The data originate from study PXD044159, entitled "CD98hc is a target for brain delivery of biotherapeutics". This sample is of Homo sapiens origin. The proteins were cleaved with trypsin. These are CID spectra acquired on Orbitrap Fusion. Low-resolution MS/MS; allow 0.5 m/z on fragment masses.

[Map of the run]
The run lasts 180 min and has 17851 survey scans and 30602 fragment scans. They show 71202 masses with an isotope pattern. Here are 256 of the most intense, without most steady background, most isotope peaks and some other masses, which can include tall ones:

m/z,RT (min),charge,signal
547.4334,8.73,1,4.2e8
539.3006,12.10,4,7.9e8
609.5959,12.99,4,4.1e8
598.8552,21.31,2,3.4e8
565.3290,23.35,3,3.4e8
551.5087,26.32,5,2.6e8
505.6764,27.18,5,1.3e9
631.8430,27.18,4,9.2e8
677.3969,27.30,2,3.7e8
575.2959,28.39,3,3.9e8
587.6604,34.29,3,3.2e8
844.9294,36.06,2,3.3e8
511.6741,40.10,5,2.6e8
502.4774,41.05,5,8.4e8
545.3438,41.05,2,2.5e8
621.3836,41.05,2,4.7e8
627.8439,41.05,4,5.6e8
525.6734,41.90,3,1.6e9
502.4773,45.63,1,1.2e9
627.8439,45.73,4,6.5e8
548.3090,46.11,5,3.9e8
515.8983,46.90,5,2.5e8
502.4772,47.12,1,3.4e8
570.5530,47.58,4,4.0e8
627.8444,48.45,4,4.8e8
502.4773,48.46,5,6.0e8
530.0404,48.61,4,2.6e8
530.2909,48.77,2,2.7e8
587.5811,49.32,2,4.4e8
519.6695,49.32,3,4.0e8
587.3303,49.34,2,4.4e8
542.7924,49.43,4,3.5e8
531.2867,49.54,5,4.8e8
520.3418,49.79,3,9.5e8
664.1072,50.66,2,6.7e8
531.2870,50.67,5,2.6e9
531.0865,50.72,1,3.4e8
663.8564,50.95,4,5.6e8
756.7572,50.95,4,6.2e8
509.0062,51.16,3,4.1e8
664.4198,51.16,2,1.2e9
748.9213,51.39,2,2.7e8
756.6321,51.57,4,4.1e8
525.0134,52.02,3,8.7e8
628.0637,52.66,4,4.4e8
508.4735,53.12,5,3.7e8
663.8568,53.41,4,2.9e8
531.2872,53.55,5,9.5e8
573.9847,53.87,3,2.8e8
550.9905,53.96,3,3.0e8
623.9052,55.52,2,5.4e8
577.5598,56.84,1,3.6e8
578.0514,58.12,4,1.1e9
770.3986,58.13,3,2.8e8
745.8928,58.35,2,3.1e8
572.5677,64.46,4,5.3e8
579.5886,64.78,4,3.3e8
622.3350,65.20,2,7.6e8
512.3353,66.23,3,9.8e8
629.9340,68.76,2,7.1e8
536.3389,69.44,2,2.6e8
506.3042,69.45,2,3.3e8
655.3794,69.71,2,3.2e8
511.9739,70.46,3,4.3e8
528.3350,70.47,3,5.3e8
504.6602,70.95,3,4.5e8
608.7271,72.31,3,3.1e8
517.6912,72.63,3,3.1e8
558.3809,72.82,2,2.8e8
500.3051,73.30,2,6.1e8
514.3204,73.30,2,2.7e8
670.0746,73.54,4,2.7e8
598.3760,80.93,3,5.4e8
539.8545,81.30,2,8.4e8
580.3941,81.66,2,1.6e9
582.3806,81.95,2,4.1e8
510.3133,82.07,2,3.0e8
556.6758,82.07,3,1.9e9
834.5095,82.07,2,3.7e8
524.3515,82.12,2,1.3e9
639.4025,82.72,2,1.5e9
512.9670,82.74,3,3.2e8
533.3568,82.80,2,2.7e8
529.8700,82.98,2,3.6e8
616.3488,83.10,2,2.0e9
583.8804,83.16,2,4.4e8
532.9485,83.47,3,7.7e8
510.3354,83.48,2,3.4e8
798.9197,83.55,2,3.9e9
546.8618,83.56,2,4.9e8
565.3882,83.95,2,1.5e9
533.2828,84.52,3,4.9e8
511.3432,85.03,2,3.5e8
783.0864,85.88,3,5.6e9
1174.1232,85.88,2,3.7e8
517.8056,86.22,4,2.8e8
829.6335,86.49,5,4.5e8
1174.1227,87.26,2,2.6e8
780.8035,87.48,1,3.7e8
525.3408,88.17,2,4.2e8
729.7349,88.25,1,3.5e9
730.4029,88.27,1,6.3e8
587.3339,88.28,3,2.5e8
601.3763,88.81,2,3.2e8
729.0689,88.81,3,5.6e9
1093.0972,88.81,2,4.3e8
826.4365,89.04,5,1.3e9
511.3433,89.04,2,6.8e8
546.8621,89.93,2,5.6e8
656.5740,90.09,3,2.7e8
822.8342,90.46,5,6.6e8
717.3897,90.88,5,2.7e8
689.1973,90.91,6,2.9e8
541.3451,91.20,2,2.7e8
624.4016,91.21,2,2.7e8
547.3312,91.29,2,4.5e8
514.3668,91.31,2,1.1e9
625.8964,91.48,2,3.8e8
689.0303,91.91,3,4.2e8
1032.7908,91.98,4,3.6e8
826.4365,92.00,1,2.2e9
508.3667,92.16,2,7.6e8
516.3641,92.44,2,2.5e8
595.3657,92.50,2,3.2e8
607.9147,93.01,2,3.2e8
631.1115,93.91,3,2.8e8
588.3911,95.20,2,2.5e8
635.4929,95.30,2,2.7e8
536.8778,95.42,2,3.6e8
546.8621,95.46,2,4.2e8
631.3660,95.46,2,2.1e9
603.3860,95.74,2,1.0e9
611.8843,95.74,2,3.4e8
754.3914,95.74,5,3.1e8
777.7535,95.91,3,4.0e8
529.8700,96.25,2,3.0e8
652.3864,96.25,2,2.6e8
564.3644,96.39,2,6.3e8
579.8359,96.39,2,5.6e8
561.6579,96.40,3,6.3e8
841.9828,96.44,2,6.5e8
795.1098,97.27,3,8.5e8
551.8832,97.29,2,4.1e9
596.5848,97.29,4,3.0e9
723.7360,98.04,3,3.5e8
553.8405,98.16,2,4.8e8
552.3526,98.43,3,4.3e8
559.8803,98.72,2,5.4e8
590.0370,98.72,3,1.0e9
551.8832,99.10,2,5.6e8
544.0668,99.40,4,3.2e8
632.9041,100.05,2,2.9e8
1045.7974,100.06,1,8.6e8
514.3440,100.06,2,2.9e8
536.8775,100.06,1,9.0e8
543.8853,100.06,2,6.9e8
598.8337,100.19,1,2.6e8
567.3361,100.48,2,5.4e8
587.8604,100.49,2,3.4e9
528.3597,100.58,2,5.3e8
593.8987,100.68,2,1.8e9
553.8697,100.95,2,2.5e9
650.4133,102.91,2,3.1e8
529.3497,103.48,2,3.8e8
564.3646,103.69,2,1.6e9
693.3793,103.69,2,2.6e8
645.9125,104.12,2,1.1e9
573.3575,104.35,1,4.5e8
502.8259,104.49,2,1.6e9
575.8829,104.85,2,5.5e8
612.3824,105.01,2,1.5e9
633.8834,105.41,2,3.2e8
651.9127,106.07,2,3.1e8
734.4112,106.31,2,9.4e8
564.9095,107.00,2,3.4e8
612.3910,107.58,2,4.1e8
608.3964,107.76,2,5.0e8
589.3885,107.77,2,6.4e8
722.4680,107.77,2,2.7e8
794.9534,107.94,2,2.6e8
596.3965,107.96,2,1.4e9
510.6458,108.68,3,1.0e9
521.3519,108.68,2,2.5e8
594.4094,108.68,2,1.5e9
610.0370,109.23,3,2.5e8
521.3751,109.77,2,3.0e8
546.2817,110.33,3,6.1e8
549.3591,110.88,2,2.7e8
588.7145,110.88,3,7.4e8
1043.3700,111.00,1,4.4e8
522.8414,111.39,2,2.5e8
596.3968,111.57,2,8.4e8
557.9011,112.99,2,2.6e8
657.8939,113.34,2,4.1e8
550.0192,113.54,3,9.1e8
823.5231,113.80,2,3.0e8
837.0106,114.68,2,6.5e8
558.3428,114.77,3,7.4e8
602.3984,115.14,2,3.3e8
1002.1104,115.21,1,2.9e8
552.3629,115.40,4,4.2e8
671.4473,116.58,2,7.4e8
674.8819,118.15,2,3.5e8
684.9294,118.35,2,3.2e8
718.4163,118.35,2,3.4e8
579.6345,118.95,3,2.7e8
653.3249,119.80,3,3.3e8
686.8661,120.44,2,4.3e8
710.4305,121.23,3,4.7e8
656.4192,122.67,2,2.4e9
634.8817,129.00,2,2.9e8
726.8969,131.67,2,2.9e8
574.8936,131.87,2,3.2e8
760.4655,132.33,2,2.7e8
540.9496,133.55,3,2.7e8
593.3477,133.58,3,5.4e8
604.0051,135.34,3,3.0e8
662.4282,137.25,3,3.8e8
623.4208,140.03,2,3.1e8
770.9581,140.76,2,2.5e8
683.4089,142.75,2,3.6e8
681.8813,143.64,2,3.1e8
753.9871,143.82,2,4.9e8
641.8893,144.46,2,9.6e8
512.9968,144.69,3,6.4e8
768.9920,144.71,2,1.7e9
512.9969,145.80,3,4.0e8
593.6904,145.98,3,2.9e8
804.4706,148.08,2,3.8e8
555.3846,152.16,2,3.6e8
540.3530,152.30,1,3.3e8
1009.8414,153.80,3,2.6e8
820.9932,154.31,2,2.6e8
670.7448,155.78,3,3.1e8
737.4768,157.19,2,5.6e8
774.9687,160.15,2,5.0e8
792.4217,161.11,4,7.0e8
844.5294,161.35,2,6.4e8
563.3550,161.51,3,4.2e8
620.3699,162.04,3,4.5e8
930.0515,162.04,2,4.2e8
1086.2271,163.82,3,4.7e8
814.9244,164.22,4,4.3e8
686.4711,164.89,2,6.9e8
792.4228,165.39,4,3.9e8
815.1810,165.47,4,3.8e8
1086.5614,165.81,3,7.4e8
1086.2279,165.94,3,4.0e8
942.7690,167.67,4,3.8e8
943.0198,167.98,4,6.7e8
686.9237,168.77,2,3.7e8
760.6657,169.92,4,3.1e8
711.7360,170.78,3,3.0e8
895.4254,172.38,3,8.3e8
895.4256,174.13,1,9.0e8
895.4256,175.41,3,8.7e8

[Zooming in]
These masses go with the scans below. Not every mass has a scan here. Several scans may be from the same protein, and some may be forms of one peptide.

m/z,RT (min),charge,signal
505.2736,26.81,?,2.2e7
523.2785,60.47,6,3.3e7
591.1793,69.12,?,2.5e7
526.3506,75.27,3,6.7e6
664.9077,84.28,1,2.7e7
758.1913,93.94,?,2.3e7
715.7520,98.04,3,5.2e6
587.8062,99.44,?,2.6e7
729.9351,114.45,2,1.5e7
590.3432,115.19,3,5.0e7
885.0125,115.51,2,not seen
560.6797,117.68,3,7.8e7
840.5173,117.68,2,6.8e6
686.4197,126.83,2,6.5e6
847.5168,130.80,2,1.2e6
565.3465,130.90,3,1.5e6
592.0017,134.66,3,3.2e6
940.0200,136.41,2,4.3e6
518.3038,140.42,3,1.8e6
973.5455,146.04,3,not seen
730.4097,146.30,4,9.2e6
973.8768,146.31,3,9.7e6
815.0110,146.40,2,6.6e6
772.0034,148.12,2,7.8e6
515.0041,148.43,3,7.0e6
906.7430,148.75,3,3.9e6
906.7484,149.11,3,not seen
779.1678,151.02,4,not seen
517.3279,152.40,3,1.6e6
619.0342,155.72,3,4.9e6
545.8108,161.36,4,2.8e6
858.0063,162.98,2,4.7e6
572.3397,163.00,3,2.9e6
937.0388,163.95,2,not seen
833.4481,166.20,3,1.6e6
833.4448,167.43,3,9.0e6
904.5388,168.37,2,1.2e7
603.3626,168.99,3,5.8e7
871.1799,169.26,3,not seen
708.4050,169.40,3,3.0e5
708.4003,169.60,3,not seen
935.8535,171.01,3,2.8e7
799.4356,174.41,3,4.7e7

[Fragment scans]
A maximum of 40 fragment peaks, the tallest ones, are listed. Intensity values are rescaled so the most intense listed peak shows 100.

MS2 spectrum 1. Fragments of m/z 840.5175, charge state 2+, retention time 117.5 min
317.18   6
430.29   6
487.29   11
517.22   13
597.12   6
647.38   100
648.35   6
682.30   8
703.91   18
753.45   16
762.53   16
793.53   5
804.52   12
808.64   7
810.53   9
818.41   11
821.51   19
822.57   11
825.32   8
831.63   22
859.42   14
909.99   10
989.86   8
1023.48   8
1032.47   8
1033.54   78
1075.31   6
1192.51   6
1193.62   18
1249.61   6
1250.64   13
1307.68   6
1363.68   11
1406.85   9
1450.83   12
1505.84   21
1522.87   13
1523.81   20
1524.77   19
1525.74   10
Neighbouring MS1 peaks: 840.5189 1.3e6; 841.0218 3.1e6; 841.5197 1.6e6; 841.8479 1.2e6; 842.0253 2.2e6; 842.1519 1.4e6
Proposed sequence: (tmt)-SFK(tmt)PDFILVR 99%
From: Synapsin-3 (SYN3, O14994)
Peak labels:
- 317.18: b1
- 430.29: y7++
- 517.22: b5++
- 647.38: y5
- 648.35: y5 13C
- 682.30: y9++
- 703.91: b8++
- 753.45: b9++
- 762.53: y6
- 793.53: a3
- 804.52: b3-NH3
- 821.51: b3
- 822.57: b3 13C
- 831.63: prec-H2O++
- 859.42: y7
- 1033.54: b5
- 1363.68: y9
- 1406.85: b8
- 1505.84: b9

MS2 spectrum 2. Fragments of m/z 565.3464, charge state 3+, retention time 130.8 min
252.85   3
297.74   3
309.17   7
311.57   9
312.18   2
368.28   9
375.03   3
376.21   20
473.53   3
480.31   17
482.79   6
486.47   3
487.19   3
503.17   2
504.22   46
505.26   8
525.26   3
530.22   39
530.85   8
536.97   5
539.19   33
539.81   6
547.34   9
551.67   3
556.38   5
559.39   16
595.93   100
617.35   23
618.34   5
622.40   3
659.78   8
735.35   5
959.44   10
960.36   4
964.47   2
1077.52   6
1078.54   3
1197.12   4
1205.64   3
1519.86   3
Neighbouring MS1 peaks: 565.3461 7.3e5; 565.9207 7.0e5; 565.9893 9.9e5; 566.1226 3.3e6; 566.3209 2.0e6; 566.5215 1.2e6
Proposed sequence: (tmt)-TITGFQSLIQK(tmt) 99%
From: Myotubularin-related protein 10 (MTMR10, Q9NXD2)
Peak labels:
- 252.85: y2++
- 309.17: y3++
- 375.03: b5++
- 376.21: y1
- 482.79: b7++
- 487.19: y2-NH3
- 504.22: y2
- 505.26: y2 13C
- 530.22: b8-H2O++
- 539.19: b8++
- 559.39: prec-H2O+++
- 595.93: b9++
- 617.35: y3
- 618.34: y3 13C
- 659.78: b10++
- 964.47: b7
- 1077.52: b8
- 1078.54: b8 13C

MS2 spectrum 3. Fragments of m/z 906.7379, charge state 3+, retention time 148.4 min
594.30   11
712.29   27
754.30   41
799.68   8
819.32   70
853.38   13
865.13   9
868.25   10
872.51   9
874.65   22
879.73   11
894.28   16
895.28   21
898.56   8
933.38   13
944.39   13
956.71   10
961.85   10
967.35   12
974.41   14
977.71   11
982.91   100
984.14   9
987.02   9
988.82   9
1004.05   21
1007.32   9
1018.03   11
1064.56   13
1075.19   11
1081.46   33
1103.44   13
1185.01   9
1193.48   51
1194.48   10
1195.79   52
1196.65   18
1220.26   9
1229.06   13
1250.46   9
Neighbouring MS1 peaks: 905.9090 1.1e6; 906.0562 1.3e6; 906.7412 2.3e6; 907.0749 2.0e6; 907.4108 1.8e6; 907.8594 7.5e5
Proposed sequence: (tmt)-FSTM(ox)PFM(ox)FC(cam)NINNVC(cam)NFASR 99%
From: Collagen alpha-5(IV) chain (COL4A5, P29400)
Peak labels:
- 594.30: y5
- 712.29: b4
- 754.30: y6
- 819.32: b11++
- 853.38: y7
- 933.38: b13++
- 967.35: y8
- 982.91: b14++
- 1004.05: y16++
- 1081.46: y9
- 1103.44: b7
- 1193.48: b17++
- 1229.06: b18++
- 1250.46: b8

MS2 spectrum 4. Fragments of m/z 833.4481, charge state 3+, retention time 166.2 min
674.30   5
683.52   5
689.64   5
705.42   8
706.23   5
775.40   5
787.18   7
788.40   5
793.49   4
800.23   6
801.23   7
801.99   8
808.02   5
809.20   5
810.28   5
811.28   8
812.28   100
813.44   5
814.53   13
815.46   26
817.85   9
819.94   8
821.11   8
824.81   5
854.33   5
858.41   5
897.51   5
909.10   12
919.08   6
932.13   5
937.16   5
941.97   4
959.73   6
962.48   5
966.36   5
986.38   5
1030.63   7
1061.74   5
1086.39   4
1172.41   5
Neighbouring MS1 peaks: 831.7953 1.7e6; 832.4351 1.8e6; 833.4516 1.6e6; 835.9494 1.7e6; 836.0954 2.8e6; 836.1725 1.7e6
Proposed sequence: not identified

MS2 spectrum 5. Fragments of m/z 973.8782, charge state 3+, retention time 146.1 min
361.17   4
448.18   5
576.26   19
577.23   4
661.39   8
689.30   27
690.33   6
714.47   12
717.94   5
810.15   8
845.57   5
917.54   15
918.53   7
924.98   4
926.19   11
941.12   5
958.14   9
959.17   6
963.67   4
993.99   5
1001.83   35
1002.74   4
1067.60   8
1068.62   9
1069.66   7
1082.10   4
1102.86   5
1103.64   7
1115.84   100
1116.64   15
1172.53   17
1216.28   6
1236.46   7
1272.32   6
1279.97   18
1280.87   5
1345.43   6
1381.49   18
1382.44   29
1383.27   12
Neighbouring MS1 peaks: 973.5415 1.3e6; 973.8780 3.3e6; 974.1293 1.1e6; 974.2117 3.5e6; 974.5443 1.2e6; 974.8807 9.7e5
Proposed sequence: (tmt)-MSQLPMPGGTAPSPLRPWAPQIK(tmt) as its M+1 isotope 99%
From: Synapsin-3 (SYN3, O14994)
Peak labels:
- 361.17: b1
- 448.18: b2
- 576.26: b3
- 577.23: b3 13C
- 661.39: a4
- 689.30: b4
- 714.47: y4
- 717.94: y10++
- 810.15: y12++
- 845.57: y13++
- 917.54: b6
- 918.53: b6 13C
- 924.98: y15++
- 926.19: b16++
- 1001.83: y17++
- 1068.62: y7
- 1069.66: y7 13C
- 1115.84: y19++
- 1172.53: y20++
- 1236.46: y21++
- 1272.32: b22++
- 1279.97: y22++

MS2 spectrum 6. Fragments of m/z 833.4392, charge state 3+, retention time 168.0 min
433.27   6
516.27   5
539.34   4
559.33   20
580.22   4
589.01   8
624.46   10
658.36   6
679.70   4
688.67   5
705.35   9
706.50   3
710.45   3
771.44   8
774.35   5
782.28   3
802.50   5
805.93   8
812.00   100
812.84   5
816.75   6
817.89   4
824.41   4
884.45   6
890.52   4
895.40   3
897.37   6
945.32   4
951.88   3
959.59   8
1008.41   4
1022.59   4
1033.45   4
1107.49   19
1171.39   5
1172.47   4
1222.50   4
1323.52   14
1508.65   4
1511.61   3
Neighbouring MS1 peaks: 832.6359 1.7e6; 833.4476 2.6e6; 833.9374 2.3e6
Proposed sequence: (tmt)-FLSQPFQVAEVFTGHM(ox)GK(tmt) as its M+1 isotope 50%; alternatively (tmt)-FLSQPFQ(deam)VAEVFTGHM(ox)GK(tmt) 15%
From: ATP synthase F(1) complex subunit beta, mitochondrial (ATP5F1B, P06576), if the peptide is right
Peak labels, taking the likeliest candidate:
- 433.27: y2
- 559.33: b3-H2O
- 580.22: y3
- 589.01: b8++
- 624.46: b9++
- 705.35: b4
- 706.50: b4 13C
- 774.35: y5
- 802.50: b5
- 812.00: b12++
- 959.59: b15++
- 1022.59: y7

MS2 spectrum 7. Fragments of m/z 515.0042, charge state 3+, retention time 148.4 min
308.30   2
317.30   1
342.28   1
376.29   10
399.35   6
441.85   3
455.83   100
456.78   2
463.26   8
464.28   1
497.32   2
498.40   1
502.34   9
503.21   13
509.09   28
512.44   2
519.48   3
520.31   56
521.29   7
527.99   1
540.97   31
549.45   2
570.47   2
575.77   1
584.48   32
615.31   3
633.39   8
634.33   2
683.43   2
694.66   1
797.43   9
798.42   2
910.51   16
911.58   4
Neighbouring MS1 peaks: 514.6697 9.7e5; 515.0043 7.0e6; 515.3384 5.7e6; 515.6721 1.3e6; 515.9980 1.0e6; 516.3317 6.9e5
Proposed sequence: (tmt)-QIIVNLLGSK(tmt) 99%
From: Synaptojanin-1 (SYNJ1, O43426)
Peak labels:
- 376.29: y1
- 399.35: b5++
- 455.83: b6++
- 463.26: y2
- 464.28: y2 13C
- 502.34: y3-H2O
- 503.21: y3-NH3 or b7-H2O++
- 509.09: prec-H2O+++
- 520.31: y3
- 521.29: y3 13C
- 540.97: b8++
- 584.48: b9++ or b3
- 615.31: y4-H2O
- 633.39: y4
- 634.33: y4 13C
- 683.43: b4
- 797.43: b5
- 798.42: b5 13C
- 910.51: b6
- 911.58: b6 13C

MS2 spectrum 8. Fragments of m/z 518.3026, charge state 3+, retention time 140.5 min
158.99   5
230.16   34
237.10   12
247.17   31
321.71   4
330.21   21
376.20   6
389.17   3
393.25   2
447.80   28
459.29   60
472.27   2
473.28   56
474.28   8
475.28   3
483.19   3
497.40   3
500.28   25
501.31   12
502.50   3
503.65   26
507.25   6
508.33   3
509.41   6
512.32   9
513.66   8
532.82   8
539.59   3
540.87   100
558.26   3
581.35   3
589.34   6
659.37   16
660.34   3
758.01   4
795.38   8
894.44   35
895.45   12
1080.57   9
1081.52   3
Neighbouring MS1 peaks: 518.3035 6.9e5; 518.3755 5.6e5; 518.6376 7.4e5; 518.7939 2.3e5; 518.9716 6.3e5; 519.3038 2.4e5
Proposed sequence: (tmt)-AMLSYVWPK(tmt) 98%
From: Iron-sulfur clusters transporter ABCB7, mitochondrial (ABCB7, O75027)
Peak labels:
- 158.99: Imm-W
- 237.10: y2++
- 330.21: y3++
- 376.20: y1
- 389.17: b5-H2O++
- 447.80: b6++
- 473.28: y2
- 474.28: y2 13C
- 512.32: prec-H2O+++
- 540.87: b7++
- 589.34: b8++
- 659.37: y3
- 660.34: y3 13C
- 795.38: b5
- 894.44: b6
- 895.45: b6 13C
- 1080.57: b7
- 1081.52: b7 13C

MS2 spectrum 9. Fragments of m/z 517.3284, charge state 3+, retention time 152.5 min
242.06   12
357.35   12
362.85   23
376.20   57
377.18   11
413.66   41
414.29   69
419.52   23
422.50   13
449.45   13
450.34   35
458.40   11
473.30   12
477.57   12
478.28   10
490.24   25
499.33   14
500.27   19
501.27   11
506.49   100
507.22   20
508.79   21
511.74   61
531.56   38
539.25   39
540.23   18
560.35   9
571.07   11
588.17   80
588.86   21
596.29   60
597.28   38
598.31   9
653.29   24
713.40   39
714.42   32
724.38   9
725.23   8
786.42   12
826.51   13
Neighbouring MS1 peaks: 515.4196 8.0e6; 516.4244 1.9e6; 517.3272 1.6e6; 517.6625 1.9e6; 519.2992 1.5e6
Proposed sequence: (tmt)-LLSAVLQGYK(tmt) 99%
From: Harmonin-binding protein USHBP1 (USHBP1, Q8N6Y0)
Peak labels:
- 357.35: b5++
- 362.85: y4++
- 376.20: y1
- 377.18: y1 13C
- 413.66: b6++
- 419.52: y5++
- 478.28: b7++
- 506.49: b8++
- 539.25: y2
- 540.23: y2 13C
- 588.17: b9++
- 596.29: y3
- 713.40: b5
- 724.38: y4
- 826.51: b6

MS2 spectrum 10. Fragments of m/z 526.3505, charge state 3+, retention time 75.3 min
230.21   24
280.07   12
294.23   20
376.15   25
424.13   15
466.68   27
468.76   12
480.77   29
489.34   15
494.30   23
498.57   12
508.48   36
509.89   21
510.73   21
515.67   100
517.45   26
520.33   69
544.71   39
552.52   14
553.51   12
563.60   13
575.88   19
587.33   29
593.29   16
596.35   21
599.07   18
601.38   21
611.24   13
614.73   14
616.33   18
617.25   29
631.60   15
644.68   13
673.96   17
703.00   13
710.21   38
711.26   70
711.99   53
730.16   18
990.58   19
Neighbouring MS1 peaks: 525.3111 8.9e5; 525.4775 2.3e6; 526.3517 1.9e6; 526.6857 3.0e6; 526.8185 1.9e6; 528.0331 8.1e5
Proposed sequence: (tmt)-K(tmt)PYIQLK(tmt) 98%
From: Ubiquitin carboxyl-terminal hydrolase 15 (USP15, Q9Y4E8)
Peak labels:
- 294.23: b1++
- 376.15: y1
- 424.13: b3++
- 480.77: b4++
- 489.34: y2
- 520.33: prec-H2O+++
- 544.71: b5++
- 587.33: b1
- 601.38: b6++
- 617.25: y3
- 990.58: y6

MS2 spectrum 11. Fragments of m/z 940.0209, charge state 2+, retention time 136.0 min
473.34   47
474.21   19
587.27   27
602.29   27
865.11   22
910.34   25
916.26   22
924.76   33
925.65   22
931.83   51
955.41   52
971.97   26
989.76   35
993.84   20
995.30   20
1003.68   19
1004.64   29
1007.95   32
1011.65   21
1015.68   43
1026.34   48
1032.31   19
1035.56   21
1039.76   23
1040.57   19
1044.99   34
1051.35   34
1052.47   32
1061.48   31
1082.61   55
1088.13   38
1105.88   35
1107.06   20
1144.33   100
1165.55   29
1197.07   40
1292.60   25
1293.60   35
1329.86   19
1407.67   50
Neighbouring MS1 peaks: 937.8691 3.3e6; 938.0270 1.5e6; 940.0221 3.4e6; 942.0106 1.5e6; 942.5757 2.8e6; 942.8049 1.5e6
Proposed sequence: (tmt)-NMYNWLLQNPK(tmt) 90%
From: Auxilin (DNAJC6, O75061)
Peak labels:
- 473.34: y2
- 474.21: y2 13C
- 587.27: y3
- 910.34: a5
- 931.83: prec-NH3++
- 1051.35: b6
- 1292.60: b8

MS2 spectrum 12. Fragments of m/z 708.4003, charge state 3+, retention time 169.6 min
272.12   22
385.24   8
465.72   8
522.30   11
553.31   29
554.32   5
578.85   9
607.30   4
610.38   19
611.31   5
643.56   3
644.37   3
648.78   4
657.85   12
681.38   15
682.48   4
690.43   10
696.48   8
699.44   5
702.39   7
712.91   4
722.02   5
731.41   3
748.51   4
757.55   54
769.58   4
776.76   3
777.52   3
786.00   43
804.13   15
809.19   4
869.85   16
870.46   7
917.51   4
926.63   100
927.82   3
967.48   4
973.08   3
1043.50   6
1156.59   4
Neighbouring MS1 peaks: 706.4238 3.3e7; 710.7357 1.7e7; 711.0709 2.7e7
Proposed sequence: (tmt)-AEAMVQAILGTQAGPALPR 99%
From: Harmonin-binding protein USHBP1 (USHBP1, Q8N6Y0)
Peak labels:
- 272.12: y2
- 385.24: y3
- 522.30: b8++
- 553.31: y5
- 554.32: y5 13C
- 578.85: b9++
- 607.30: b10++
- 610.38: y6
- 611.31: y6 13C
- 657.85: b11++
- 681.38: y7
- 682.48: y7 13C
- 702.39: prec-H2O+++
- 712.91: b12-H2O++
- 722.02: b12++
- 731.41: b5
- 748.51: b13-H2O++
- 757.55: b13++
- 786.00: b14++
- 869.85: b16++
- 917.51: b17-H2O++
- 926.63: b17++
- 967.48: y10
- 1043.50: b8
- 1156.59: b9

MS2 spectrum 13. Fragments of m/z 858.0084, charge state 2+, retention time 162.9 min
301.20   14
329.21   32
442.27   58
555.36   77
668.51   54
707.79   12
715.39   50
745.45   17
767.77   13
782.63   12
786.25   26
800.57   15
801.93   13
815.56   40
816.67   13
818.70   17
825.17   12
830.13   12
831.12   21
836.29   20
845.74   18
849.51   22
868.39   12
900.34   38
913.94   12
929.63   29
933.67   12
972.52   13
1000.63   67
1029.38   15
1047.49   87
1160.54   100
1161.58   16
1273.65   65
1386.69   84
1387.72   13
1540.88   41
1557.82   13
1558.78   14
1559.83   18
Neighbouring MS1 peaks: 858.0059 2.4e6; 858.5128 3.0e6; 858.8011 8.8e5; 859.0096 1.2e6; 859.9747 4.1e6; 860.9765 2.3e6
Proposed sequence: (tmt)-VLIIFNAPSLQDR 99%
From: IQ motif and SEC7 domain-containing protein 2 (IQSEC2, Q5JU85)
Peak labels:
- 301.20: a1
- 329.21: b1
- 442.27: b2
- 555.36: b3
- 668.51: b4
- 715.39: y6
- 786.25: y7
- 815.56: b5
- 816.67: b5 13C
- 900.34: y8
- 929.63: b6
- 1000.63: b7
- 1047.49: y9
- 1160.54: y10
- 1161.58: y10 13C
- 1273.65: y11
- 1386.69: y12
- 1387.72: y12 13C
- 1540.88: b12

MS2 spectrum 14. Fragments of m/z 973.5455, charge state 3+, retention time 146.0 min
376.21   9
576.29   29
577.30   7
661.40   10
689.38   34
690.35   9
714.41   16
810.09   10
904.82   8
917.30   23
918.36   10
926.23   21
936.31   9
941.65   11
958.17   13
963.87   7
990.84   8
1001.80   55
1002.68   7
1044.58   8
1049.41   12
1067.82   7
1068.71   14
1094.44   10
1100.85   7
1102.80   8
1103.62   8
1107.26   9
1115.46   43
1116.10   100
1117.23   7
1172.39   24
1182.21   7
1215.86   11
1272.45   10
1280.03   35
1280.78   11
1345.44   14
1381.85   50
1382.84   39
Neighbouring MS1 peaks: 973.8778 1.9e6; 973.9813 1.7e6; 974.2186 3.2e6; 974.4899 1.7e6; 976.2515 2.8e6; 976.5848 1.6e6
Proposed sequence: (tmt)-MSQLPMPGGTAPSPLRPWAPQIK(tmt) 90%
From: Synapsin-3 (SYN3, O14994)
Peak labels:
- 376.21: y1
- 576.29: b3
- 577.30: b3 13C
- 661.40: a4
- 689.38: b4
- 690.35: b4 13C
- 714.41: y4
- 810.09: y12++
- 917.30: b6 or b16-H2O++
- 926.23: b16++
- 1001.80: y17++
- 1068.71: y7
- 1094.44: b19-H2O++ or b19-NH3++
- 1116.10: y19++
- 1172.39: y20++
- 1215.86: b21++
- 1272.45: b22++
- 1280.03: y22++

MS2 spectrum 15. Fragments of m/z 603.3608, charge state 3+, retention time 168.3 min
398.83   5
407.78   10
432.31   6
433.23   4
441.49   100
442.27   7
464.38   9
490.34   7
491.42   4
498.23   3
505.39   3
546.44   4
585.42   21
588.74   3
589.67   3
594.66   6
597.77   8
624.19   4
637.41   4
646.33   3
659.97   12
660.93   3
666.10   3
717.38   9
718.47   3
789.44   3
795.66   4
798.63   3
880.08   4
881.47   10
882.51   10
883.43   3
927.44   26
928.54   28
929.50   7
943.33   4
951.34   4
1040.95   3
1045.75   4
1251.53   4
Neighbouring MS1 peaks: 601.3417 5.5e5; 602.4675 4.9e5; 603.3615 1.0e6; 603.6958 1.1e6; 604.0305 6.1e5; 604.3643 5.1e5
Proposed sequence: (tmt)-SITVSPIPFFNK(tmt) 99%
From: Auxilin (DNAJC6, O75061)
Peak labels:
- 398.83: b6-H2O++
- 407.78: b6++
- 441.49: y5++
- 464.38: b7++
- 490.34: y2
- 546.44: y7++
- 597.77: prec-H2O+++
- 637.41: y3
- 659.97: b10++
- 717.38: b5
- 718.47: b5 13C
- 881.47: y5
- 927.44: b7

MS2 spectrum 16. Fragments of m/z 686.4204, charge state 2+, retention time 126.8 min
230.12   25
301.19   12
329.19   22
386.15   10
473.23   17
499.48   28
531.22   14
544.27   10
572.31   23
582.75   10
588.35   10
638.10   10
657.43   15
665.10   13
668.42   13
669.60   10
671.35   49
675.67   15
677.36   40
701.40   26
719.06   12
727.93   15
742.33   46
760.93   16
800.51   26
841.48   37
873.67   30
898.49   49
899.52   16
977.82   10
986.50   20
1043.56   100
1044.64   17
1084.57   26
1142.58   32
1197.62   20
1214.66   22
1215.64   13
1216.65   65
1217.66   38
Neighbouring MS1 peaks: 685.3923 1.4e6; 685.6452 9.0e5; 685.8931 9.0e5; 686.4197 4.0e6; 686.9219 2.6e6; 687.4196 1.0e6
Proposed sequence: (tmt)-VGSVVAVGWIR 99%
From: Sodium-dependent phosphate transporter 2 (SLC20A2, Q08357)
Peak labels:
- 301.19: a1
- 329.19: b1
- 386.15: b2
- 473.23: b3
- 531.22: y4
- 544.27: a4
- 572.31: b4
- 671.35: b5
- 677.36: prec-H2O++
- 701.40: y6
- 742.33: b6
- 800.51: y7
- 841.48: b7
- 898.49: b8
- 899.52: y8
- 986.50: y9
- 1043.56: y10
- 1044.64: y10 13C
- 1084.57: b9
- 1197.62: b10

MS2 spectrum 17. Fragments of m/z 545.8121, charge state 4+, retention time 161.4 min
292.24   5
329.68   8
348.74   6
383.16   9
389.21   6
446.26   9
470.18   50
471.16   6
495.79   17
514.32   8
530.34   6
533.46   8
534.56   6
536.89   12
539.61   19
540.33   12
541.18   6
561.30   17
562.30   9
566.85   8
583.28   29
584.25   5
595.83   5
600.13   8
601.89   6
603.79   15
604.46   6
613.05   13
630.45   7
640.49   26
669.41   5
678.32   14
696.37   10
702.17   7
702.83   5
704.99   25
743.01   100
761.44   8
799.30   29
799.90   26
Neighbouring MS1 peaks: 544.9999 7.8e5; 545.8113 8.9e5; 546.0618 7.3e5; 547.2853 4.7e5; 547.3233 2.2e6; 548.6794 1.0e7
Proposed sequence: (tmt)-LLALHNVSFMELLSAHR 99%
From: Protein PML (PML, P29590)
Peak labels:
- 292.24: y5++
- 348.74: y6++
- 383.16: y3
- 389.21: b5++
- 446.26: b6++
- 470.18: y4
- 471.16: y4 13C
- 495.79: b7++
- 514.32: y13+++
- 530.34: b8-H2O++
- 539.61: b8++
- 583.28: y5
- 584.25: y5 13C
- 595.83: y10++
- 603.79: b9-H2O++
- 613.05: b9++
- 640.49: b4
- 678.32: b10++ or y6-H2O
- 696.37: y6
- 743.01: b11++
- 799.30: b12++

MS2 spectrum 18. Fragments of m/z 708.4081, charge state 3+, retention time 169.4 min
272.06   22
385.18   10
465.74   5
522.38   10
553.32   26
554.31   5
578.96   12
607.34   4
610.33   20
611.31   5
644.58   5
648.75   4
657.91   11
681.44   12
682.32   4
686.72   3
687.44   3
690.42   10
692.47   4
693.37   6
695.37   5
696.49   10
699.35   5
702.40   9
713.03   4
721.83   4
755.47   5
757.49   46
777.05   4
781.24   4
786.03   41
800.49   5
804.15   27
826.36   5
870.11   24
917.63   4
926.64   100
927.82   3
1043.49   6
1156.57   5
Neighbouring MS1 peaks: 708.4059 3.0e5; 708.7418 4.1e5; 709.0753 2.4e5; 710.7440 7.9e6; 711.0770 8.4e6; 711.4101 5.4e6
Same precursor as scan 12 and at about the same time. Shared peaks include scan 12's b14++, b16++, b17++, y2, y3, y5, y6 and y7.
Proposed sequence: (tmt)-AEAMVQAILGTQAGPALPR 90%
From: Harmonin-binding protein USHBP1 (USHBP1, Q8N6Y0)
Peak labels:
- 272.06: y2
- 385.18: y3
- 522.38: b8++
- 553.32: y5
- 554.31: y5 13C
- 578.96: b9++
- 607.34: b10++
- 610.33: y6
- 611.31: y6 13C
- 657.91: b11++
- 681.44: y7
- 682.32: y7 13C
- 702.40: prec-H2O+++
- 713.03: b12-H2O++
- 721.83: b12++
- 757.49: b13++
- 777.05: b14-H2O++
- 786.03: b14++
- 870.11: b16++
- 917.63: b17-H2O++
- 926.64: b17++
- 1043.49: b8
- 1156.57: b9

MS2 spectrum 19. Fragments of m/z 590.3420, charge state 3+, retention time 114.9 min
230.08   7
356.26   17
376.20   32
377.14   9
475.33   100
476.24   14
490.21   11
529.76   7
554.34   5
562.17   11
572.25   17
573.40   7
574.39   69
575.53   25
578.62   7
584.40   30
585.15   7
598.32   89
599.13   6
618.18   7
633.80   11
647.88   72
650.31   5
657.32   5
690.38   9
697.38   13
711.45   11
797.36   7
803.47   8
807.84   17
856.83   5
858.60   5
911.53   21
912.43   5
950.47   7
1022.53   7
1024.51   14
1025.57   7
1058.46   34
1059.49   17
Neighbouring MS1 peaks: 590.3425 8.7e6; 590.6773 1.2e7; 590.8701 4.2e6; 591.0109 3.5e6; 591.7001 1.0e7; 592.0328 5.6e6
Proposed sequence: (tmt)-GIYSFNFHVVK(tmt) 99%
From: Cerebellin-1 (CBLN1, P23435)
Peak labels:
- 356.26: y4++
- 376.20: y1
- 377.14: y1 13C
- 475.33: y2
- 476.24: y2 13C
- 529.76: b7++
- 574.39: y3
- 575.53: y3 13C
- 584.40: prec-H2O+++
- 598.32: b8++
- 647.88: b9++
- 650.31: b4
- 697.38: b10++
- 711.45: y4
- 797.36: b5
- 858.60: y5
- 911.53: b6
- 912.43: b6 13C
- 1058.46: b7
- 1059.49: b7 13C

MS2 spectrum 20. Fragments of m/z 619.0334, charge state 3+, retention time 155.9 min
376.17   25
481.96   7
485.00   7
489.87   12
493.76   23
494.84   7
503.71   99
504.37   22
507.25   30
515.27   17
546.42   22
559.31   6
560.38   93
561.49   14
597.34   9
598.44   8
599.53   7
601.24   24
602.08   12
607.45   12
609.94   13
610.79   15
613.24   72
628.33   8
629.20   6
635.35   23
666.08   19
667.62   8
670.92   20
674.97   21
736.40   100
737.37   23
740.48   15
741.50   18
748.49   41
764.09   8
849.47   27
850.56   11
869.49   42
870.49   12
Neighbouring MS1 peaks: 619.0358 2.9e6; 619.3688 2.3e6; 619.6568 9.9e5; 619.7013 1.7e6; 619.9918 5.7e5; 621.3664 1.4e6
Proposed sequence: (tmt)-VADLLQHITQMK(tmt) 99%
From: Receptor-type tyrosine-protein phosphatase mu (PTPRM, P28827) (or a close relative)
Peak labels:
- 376.17: y1
- 493.76: y6++
- 503.71: b7++
- 507.25: y2
- 515.27: b3
- 560.38: b8++
- 610.79: b9++
- 613.24: prec-H2O+++
- 628.33: b4
- 635.35: y3
- 666.08: b10-H2O++
- 670.92: y9++
- 674.97: b10++
- 736.40: y4
- 737.37: y4 13C
- 740.48: b11++
- 741.50: b5
- 764.09: y11++
- 849.47: y5
- 850.56: y5 13C
- 869.49: b6
- 870.49: b6 13C

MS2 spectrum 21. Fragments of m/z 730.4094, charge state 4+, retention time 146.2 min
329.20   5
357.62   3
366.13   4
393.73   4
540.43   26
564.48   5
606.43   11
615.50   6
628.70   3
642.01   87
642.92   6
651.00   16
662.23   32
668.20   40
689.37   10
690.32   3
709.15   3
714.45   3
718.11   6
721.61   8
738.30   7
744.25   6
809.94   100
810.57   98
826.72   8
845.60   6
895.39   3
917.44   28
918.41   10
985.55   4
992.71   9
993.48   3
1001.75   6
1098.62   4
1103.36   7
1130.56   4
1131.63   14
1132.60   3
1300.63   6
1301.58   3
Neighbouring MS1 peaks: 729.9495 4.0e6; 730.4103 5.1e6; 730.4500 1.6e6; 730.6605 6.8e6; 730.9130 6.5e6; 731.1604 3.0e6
The same neutral mass as scan 14, at another charge and at about the same time. Shared peaks include scan 14's b4, y4, y12++ and y17++.
Proposed sequence: (tmt)-MSQLPMPGGTAPSPLRPWAPQIK(tmt) 90%
From: Synapsin-3 (SYN3, O14994)
Peak labels:
- 357.62: y4++
- 540.43: y12+++
- 642.01: b11-H2O++
- 651.00: b11++
- 662.23: y17-H2O+++
- 668.20: y17+++
- 689.37: b4
- 714.45: y4
- 718.11: y10++
- 744.25: y19+++
- 809.94: y12++
- 845.60: y13++
- 917.44: b6
- 918.41: b6 13C
- 992.71: y17-H2O++
- 1001.75: y17++
- 1103.36: b19++
- 1300.63: b11
- 1301.58: b11 13C

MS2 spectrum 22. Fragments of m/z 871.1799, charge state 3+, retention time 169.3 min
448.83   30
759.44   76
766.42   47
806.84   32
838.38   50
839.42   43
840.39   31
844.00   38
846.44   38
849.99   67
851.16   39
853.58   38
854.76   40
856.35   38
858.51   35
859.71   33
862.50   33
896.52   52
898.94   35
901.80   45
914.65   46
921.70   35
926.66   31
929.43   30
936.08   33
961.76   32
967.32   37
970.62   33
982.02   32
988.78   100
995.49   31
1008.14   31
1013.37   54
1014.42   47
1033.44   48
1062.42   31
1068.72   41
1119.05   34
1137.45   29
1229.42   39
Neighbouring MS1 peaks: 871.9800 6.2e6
Proposed sequence: (tmt)-GDFLLSVNGASLAGLAHGNVLK(tmt) 45%
From: PDZ domain-containing protein 2 (PDZD2, O15018), if the peptide is right
Peak labels:
- 759.44: y5
- 766.42: b14++
- 858.51: b16++
- 862.50: b6
- 896.52: y6
- 1062.42: b20++
- 1119.05: b21++
- 1137.45: y9

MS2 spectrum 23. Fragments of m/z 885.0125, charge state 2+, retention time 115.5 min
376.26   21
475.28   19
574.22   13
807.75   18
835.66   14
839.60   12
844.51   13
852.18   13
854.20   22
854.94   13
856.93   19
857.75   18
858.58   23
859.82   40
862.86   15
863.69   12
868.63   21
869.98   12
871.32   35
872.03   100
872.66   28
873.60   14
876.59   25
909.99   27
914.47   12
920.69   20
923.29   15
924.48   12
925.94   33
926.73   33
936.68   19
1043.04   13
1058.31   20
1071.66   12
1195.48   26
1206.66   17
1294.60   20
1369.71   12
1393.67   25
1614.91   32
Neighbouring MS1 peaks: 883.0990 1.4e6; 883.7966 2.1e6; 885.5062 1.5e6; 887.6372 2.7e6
The same neutral mass as scan 19, in a different charge state. Recurring here: scan 19's y1, y2, y3 and y5.
Proposed sequence: (tmt)-GIYSFNFHVVK(tmt) 99%
From: Cerebellin-1 (CBLN1, P23435)
Peak labels:
- 376.26: y1
- 475.28: y2
- 574.22: y3
- 858.58: y5
- 1195.48: b8
- 1206.66: y8
- 1294.60: b9
- 1369.71: y9
- 1393.67: b10

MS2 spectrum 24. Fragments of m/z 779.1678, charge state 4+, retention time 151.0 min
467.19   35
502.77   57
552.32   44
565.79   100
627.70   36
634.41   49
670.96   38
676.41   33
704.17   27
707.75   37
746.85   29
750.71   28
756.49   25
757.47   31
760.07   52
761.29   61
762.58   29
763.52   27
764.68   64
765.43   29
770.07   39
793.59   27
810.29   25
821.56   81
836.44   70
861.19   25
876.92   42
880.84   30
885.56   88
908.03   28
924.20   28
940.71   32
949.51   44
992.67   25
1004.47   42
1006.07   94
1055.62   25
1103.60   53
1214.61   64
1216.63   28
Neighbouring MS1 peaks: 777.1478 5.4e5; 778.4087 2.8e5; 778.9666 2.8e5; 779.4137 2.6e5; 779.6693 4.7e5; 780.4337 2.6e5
Proposed sequence: (tmt)-FSVIC(cam)PAVLQQLNFHPC(cam)EDRPK(tmt) 99%
From: Metal cation symporter ZIP8 (SLC39A8, Q9C0K1)
Peak labels:
- 565.79: y7++
- 634.41: y8++
- 676.41: b4
- 704.17: y15+++
- 760.07: y17+++
- 793.59: b12++
- 821.56: y11++
- 836.44: b5
- 885.56: y12++
- 924.20: b14++
- 949.51: y13++
- 992.67: b15++
- 1004.47: b7
- 1006.07: y14++
- 1055.62: y15++
- 1103.60: b8
- 1216.63: b9

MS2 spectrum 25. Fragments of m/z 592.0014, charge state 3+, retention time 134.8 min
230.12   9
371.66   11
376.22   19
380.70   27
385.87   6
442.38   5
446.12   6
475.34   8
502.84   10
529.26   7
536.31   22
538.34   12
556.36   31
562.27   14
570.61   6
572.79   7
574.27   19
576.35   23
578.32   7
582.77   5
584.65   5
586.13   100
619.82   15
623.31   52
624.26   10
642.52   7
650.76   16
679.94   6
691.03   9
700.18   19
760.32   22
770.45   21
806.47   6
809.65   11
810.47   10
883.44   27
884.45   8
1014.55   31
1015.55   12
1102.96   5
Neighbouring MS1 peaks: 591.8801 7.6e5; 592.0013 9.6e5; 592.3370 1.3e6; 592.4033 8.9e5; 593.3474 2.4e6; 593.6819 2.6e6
Proposed sequence: (tmt)-WILQLMHSC(cam)K(tmt) 99%
From: Exocyst complex component 2 (EXOC2, Q96KP1)
Peak labels:
- 376.22: y1
- 380.70: y4++
- 385.87: b4++
- 442.38: b5++
- 446.12: y5++
- 502.84: y6++
- 529.26: b2
- 536.31: y2
- 576.35: b7++
- 586.13: prec-H2O+++
- 619.82: b8++
- 623.31: y3
- 624.26: y3 13C
- 642.52: b3
- 679.94: y9++
- 691.03: b9-H2O++
- 700.18: b9++
- 760.32: y4
- 770.45: b4
- 883.44: b5
- 884.45: b5 13C
- 1014.55: b6
- 1015.55: b6 13C

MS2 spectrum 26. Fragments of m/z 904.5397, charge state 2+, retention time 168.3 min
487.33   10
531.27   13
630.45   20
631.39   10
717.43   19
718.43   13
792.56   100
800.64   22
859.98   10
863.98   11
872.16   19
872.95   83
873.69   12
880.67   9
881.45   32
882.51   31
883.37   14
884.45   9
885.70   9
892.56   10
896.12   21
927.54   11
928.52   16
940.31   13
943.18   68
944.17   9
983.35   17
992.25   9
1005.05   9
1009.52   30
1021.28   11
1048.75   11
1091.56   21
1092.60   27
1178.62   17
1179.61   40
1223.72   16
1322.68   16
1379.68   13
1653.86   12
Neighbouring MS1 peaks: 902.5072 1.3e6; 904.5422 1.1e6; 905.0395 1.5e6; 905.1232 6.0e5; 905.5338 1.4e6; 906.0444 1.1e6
Same neutral mass as scan 15, in a different charge state and at about the same time. The peaks in common include scan 15's b5, b7 and y5.
Proposed sequence: (tmt)-SITVSPIPFFNK(tmt) 90%
From: Auxilin (DNAJC6, O75061)
Peak labels:
- 531.27: b3
- 630.45: b4
- 631.39: b4 13C
- 717.43: b5
- 881.45: y5
- 927.54: b7
- 1091.56: y7
- 1178.62: y8

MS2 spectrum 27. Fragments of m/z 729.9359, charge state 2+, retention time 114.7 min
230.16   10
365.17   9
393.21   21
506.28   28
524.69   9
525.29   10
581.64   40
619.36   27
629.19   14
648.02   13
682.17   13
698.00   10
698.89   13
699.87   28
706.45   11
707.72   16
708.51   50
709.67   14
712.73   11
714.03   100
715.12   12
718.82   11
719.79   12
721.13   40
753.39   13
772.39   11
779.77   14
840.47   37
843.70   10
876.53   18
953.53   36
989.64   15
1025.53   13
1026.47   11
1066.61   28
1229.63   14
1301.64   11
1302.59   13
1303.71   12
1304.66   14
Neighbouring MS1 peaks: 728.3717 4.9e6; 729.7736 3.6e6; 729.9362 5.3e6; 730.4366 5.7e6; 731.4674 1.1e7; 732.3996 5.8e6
Proposed sequence: (tmt)-YLLSAVLTGHR 99%
From: EMILIN-1 (EMILIN1, Q9Y6C2)
Peak labels:
- 365.17: a1
- 393.21: b1
- 506.28: b2
- 619.36: b3
- 706.45: b4
- 721.13: prec-H2O++
- 753.39: y7
- 840.47: y8
- 876.53: b6
- 953.53: y9
- 989.64: b7
- 1066.61: y10

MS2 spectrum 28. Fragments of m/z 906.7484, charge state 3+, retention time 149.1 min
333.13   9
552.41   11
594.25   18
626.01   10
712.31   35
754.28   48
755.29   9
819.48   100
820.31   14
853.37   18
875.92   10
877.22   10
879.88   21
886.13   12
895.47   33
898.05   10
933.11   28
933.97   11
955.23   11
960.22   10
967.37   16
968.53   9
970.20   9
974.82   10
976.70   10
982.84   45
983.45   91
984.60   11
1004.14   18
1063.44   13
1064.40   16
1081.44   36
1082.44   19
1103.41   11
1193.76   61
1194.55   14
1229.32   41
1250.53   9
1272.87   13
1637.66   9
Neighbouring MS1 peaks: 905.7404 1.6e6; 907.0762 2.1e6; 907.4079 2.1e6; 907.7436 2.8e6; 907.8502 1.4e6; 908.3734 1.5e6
The same precursor as scan 3. Recurring here: scan 3's b17++, b18++, y5, y6, y7, y8, y9 and y16++.
Proposed sequence: (tmt)-FSTM(ox)PFM(ox)FC(cam)NINNVC(cam)NFASR 90%
From: Collagen alpha-5(IV) chain (COL4A5, P29400)
Peak labels:
- 333.13: y3
- 552.41: b7++
- 594.25: y5
- 712.31: b4
- 754.28: y6
- 755.29: y6 13C
- 819.48: b11++
- 853.37: y7
- 955.23: y15++
- 967.37: y8
- 968.53: y8 13C
- 983.45: b14++
- 1004.14: y16++
- 1063.44: y9-H2O or b15++
- 1064.40: y9-NH3
- 1081.44: y9
- 1082.44: y9 13C
- 1103.41: b7
- 1193.76: b17++
- 1229.32: b18++
- 1250.53: b8
- 1272.87: b19++
- 1637.66: b11

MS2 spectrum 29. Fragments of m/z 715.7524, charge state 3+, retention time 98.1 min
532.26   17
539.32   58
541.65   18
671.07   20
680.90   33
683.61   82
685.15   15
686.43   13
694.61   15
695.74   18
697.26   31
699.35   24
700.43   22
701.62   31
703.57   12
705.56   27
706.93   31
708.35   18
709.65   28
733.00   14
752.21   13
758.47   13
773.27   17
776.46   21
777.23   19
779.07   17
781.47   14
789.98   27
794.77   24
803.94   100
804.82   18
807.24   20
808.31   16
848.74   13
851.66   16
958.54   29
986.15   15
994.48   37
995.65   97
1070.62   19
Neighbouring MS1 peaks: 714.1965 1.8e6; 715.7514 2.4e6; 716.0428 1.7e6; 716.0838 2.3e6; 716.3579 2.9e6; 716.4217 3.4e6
Proposed sequence: (tmt)-SGASPFLSVSSK(tmt)PPIGR 90%
From: PDZ domain-containing protein 2 (PDZD2, O15018)
Peak labels:
- 532.26: b4
- 539.32: y5
- 776.46: b6
- 803.94: b12++
- 986.15: b16++
- 1070.62: y8

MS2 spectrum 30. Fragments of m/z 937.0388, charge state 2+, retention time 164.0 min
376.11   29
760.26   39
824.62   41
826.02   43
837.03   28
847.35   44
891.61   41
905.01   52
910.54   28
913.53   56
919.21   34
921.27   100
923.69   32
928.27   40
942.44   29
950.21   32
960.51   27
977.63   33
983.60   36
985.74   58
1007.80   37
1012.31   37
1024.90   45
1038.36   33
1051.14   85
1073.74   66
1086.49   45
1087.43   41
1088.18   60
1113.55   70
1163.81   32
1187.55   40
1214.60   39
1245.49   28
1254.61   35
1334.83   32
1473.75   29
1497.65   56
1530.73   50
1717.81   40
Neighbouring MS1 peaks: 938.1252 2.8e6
Proposed sequence: (tmt)-IGC(cam)TVSLLNFYK(tmt) 99%
From: Dedicator of cytokinesis protein 4 (DOCK4, Q8N1I0)
Peak labels:
- 376.11: y1
- 760.26: b5
- 847.35: b6
- 913.53: y5
- 928.27: prec-H2O++
- 942.44: b7-H2O
- 960.51: b7
- 1113.55: y7
- 1187.55: b9
- 1473.75: y10
- 1497.65: b11
- 1530.73: y11

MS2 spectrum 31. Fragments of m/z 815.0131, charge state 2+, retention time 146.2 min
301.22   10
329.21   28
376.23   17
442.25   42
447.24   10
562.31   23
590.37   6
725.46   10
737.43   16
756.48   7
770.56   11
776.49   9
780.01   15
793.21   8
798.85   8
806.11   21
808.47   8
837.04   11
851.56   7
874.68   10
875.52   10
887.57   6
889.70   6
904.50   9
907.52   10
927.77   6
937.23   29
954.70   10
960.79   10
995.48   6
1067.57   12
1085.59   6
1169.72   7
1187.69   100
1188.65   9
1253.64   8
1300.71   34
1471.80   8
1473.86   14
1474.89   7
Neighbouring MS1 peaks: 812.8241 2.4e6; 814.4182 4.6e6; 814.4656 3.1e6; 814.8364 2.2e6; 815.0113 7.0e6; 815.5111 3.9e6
Proposed sequence: (tmt)-VLPSHLITYK(tmt) 50%; alternatively (tmt)-VAYK(tmt)FWK(tmt) 5%
From: Ankyrin repeat domain-containing protein SOWAHC (SOWAHC, Q53LP3), if the peptide is right
Peak labels, taking the likeliest candidate:
- 301.22: a1
- 329.21: b1
- 376.23: y1
- 442.25: b2
- 806.11: prec-H2O++
- 1169.72: y8-H2O
- 1187.69: y8
- 1188.65: y8 13C
- 1253.64: b9
- 1300.71: y9

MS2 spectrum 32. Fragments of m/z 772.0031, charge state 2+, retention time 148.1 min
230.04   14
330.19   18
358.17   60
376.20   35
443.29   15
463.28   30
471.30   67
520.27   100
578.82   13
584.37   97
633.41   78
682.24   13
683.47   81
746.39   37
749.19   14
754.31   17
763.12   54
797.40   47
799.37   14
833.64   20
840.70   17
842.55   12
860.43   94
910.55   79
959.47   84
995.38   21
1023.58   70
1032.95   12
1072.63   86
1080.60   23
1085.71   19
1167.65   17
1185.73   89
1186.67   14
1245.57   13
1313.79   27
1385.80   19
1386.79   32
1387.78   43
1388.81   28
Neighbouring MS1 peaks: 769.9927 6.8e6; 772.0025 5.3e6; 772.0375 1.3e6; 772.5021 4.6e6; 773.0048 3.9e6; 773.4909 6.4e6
Same neutral mass as scan 7, at another charge and at about the same time. The peaks in common include that scan's b4, b5, b6, y1, y2, y3 and y4.
Proposed sequence: (tmt)-QIIVNLLGSK(tmt) 99%
From: Synaptojanin-1 (SYNJ1, O43426)
Peak labels:
- 330.19: a1
- 358.17: b1
- 376.20: y1
- 443.29: a2
- 463.28: y2
- 471.30: b2
- 520.27: y3
- 584.37: b3
- 633.41: y4
- 683.47: b4
- 746.39: y5
- 763.12: prec-H2O++
- 797.40: b5
- 842.55: y6-H2O
- 860.43: y6
- 910.55: b6
- 959.47: y7
- 1023.58: b7
- 1072.63: y8
- 1080.60: b8
- 1167.65: b9
- 1185.73: y9
- 1186.67: y9 13C

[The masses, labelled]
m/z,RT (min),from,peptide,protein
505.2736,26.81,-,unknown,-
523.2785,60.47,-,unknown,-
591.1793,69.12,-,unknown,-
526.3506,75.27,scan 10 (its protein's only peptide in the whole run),(tmt)-K(tmt)PYIQLK(tmt),USP15 (rests on one peptide)
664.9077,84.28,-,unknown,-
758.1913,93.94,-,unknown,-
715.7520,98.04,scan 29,(tmt)-SGASPFLSVSSK(tmt)PPIGR,PDZD2
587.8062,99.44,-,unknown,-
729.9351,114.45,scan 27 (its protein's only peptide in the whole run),(tmt)-YLLSAVLTGHR,EMILIN1 (rests on one peptide)
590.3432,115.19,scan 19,(tmt)-GIYSFNFHVVK(tmt),CBLN1
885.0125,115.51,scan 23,(tmt)-GIYSFNFHVVK(tmt),CBLN1
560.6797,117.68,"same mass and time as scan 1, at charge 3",(tmt)-SFK(tmt)PDFILVR,SYN3
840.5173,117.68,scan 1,(tmt)-SFK(tmt)PDFILVR,SYN3
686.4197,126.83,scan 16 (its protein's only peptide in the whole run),(tmt)-VGSVVAVGWIR,SLC20A2 (rests on one peptide)
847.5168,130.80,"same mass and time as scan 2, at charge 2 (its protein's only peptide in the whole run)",(tmt)-TITGFQSLIQK(tmt),MTMR10 (rests on one peptide)
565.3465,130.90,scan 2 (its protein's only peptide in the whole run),(tmt)-TITGFQSLIQK(tmt),MTMR10 (rests on one peptide)
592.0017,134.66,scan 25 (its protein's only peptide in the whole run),(tmt)-WILQLMHSC(cam)K(tmt),EXOC2 (rests on one peptide)
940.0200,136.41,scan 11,(tmt)-NMYNWLLQNPK(tmt),DNAJC6
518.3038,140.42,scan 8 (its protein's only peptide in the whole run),(tmt)-AMLSYVWPK(tmt),ABCB7 (rests on one peptide)
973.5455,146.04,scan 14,(tmt)-MSQLPMPGGTAPSPLRPWAPQIK(tmt),SYN3
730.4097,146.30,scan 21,(tmt)-MSQLPMPGGTAPSPLRPWAPQIK(tmt),SYN3
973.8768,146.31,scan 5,(tmt)-MSQLPMPGGTAPSPLRPWAPQIK(tmt) as its M+1 isotope,SYN3
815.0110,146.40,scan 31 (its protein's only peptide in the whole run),(tmt)-VLPSHLITYK(tmt) (only a guess),"SOWAHC, if the peptide is right (rests on one peptide)"
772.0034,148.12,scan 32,(tmt)-QIIVNLLGSK(tmt),SYNJ1
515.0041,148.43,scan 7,(tmt)-QIIVNLLGSK(tmt),SYNJ1
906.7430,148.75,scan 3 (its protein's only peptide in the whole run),(tmt)-FSTM(ox)PFM(ox)FC(cam)NINNVC(cam)NFASR,COL4A5 (rests on one peptide)
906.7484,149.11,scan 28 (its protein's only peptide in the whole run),(tmt)-FSTM(ox)PFM(ox)FC(cam)NINNVC(cam)NFASR,COL4A5 (rests on one peptide)
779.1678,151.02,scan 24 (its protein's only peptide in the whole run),(tmt)-FSVIC(cam)PAVLQQLNFHPC(cam)EDRPK(tmt),SLC39A8 (rests on one peptide)
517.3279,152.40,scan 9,(tmt)-LLSAVLQGYK(tmt),USHBP1
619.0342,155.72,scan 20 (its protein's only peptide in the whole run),(tmt)-VADLLQHITQMK(tmt),PTPRM (or a close relative) (rests on one peptide)
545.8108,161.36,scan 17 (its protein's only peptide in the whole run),(tmt)-LLALHNVSFMELLSAHR,PML (rests on one peptide)
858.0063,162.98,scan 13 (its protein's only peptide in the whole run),(tmt)-VLIIFNAPSLQDR,IQSEC2 (rests on one peptide)
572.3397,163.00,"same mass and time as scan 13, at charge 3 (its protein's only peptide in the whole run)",(tmt)-VLIIFNAPSLQDR,IQSEC2 (rests on one peptide)
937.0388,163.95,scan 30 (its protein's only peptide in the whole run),(tmt)-IGC(cam)TVSLLNFYK(tmt),DOCK4 (rests on one peptide)
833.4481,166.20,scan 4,unknown,-
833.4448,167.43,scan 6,(tmt)-FLSQPFQVAEVFTGHM(ox)GK(tmt) as its M+1 isotope (uncertain),"ATP5F1B, if the peptide is right"
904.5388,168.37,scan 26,(tmt)-SITVSPIPFFNK(tmt),DNAJC6
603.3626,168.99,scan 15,(tmt)-SITVSPIPFFNK(tmt),DNAJC6
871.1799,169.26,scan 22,(tmt)-GDFLLSVNGASLAGLAHGNVLK(tmt) (only a guess),"PDZD2, if the peptide is right"
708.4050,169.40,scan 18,(tmt)-AEAMVQAILGTQAGPALPR,USHBP1
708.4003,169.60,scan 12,(tmt)-AEAMVQAILGTQAGPALPR,USHBP1
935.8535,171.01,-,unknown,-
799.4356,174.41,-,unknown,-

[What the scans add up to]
- Scans 1, 5, 14 and 21: 2 peptides of Synapsin-3 (SYN3, O14994). These scans cover residues 156-165 and 393-415 of its 580 residues.
- Scans 9, 12 and 18: 2 peptides of Harmonin-binding protein USHBP1 (USHBP1, Q8N6Y0). These scans cover residues 313-322 and 458-476 of its 703 residues.
- Scans 11, 15 and 26: 2 peptides of Auxilin (DNAJC6, O75061). These scans cover residues 147-157 and 235-246 of its 913 residues.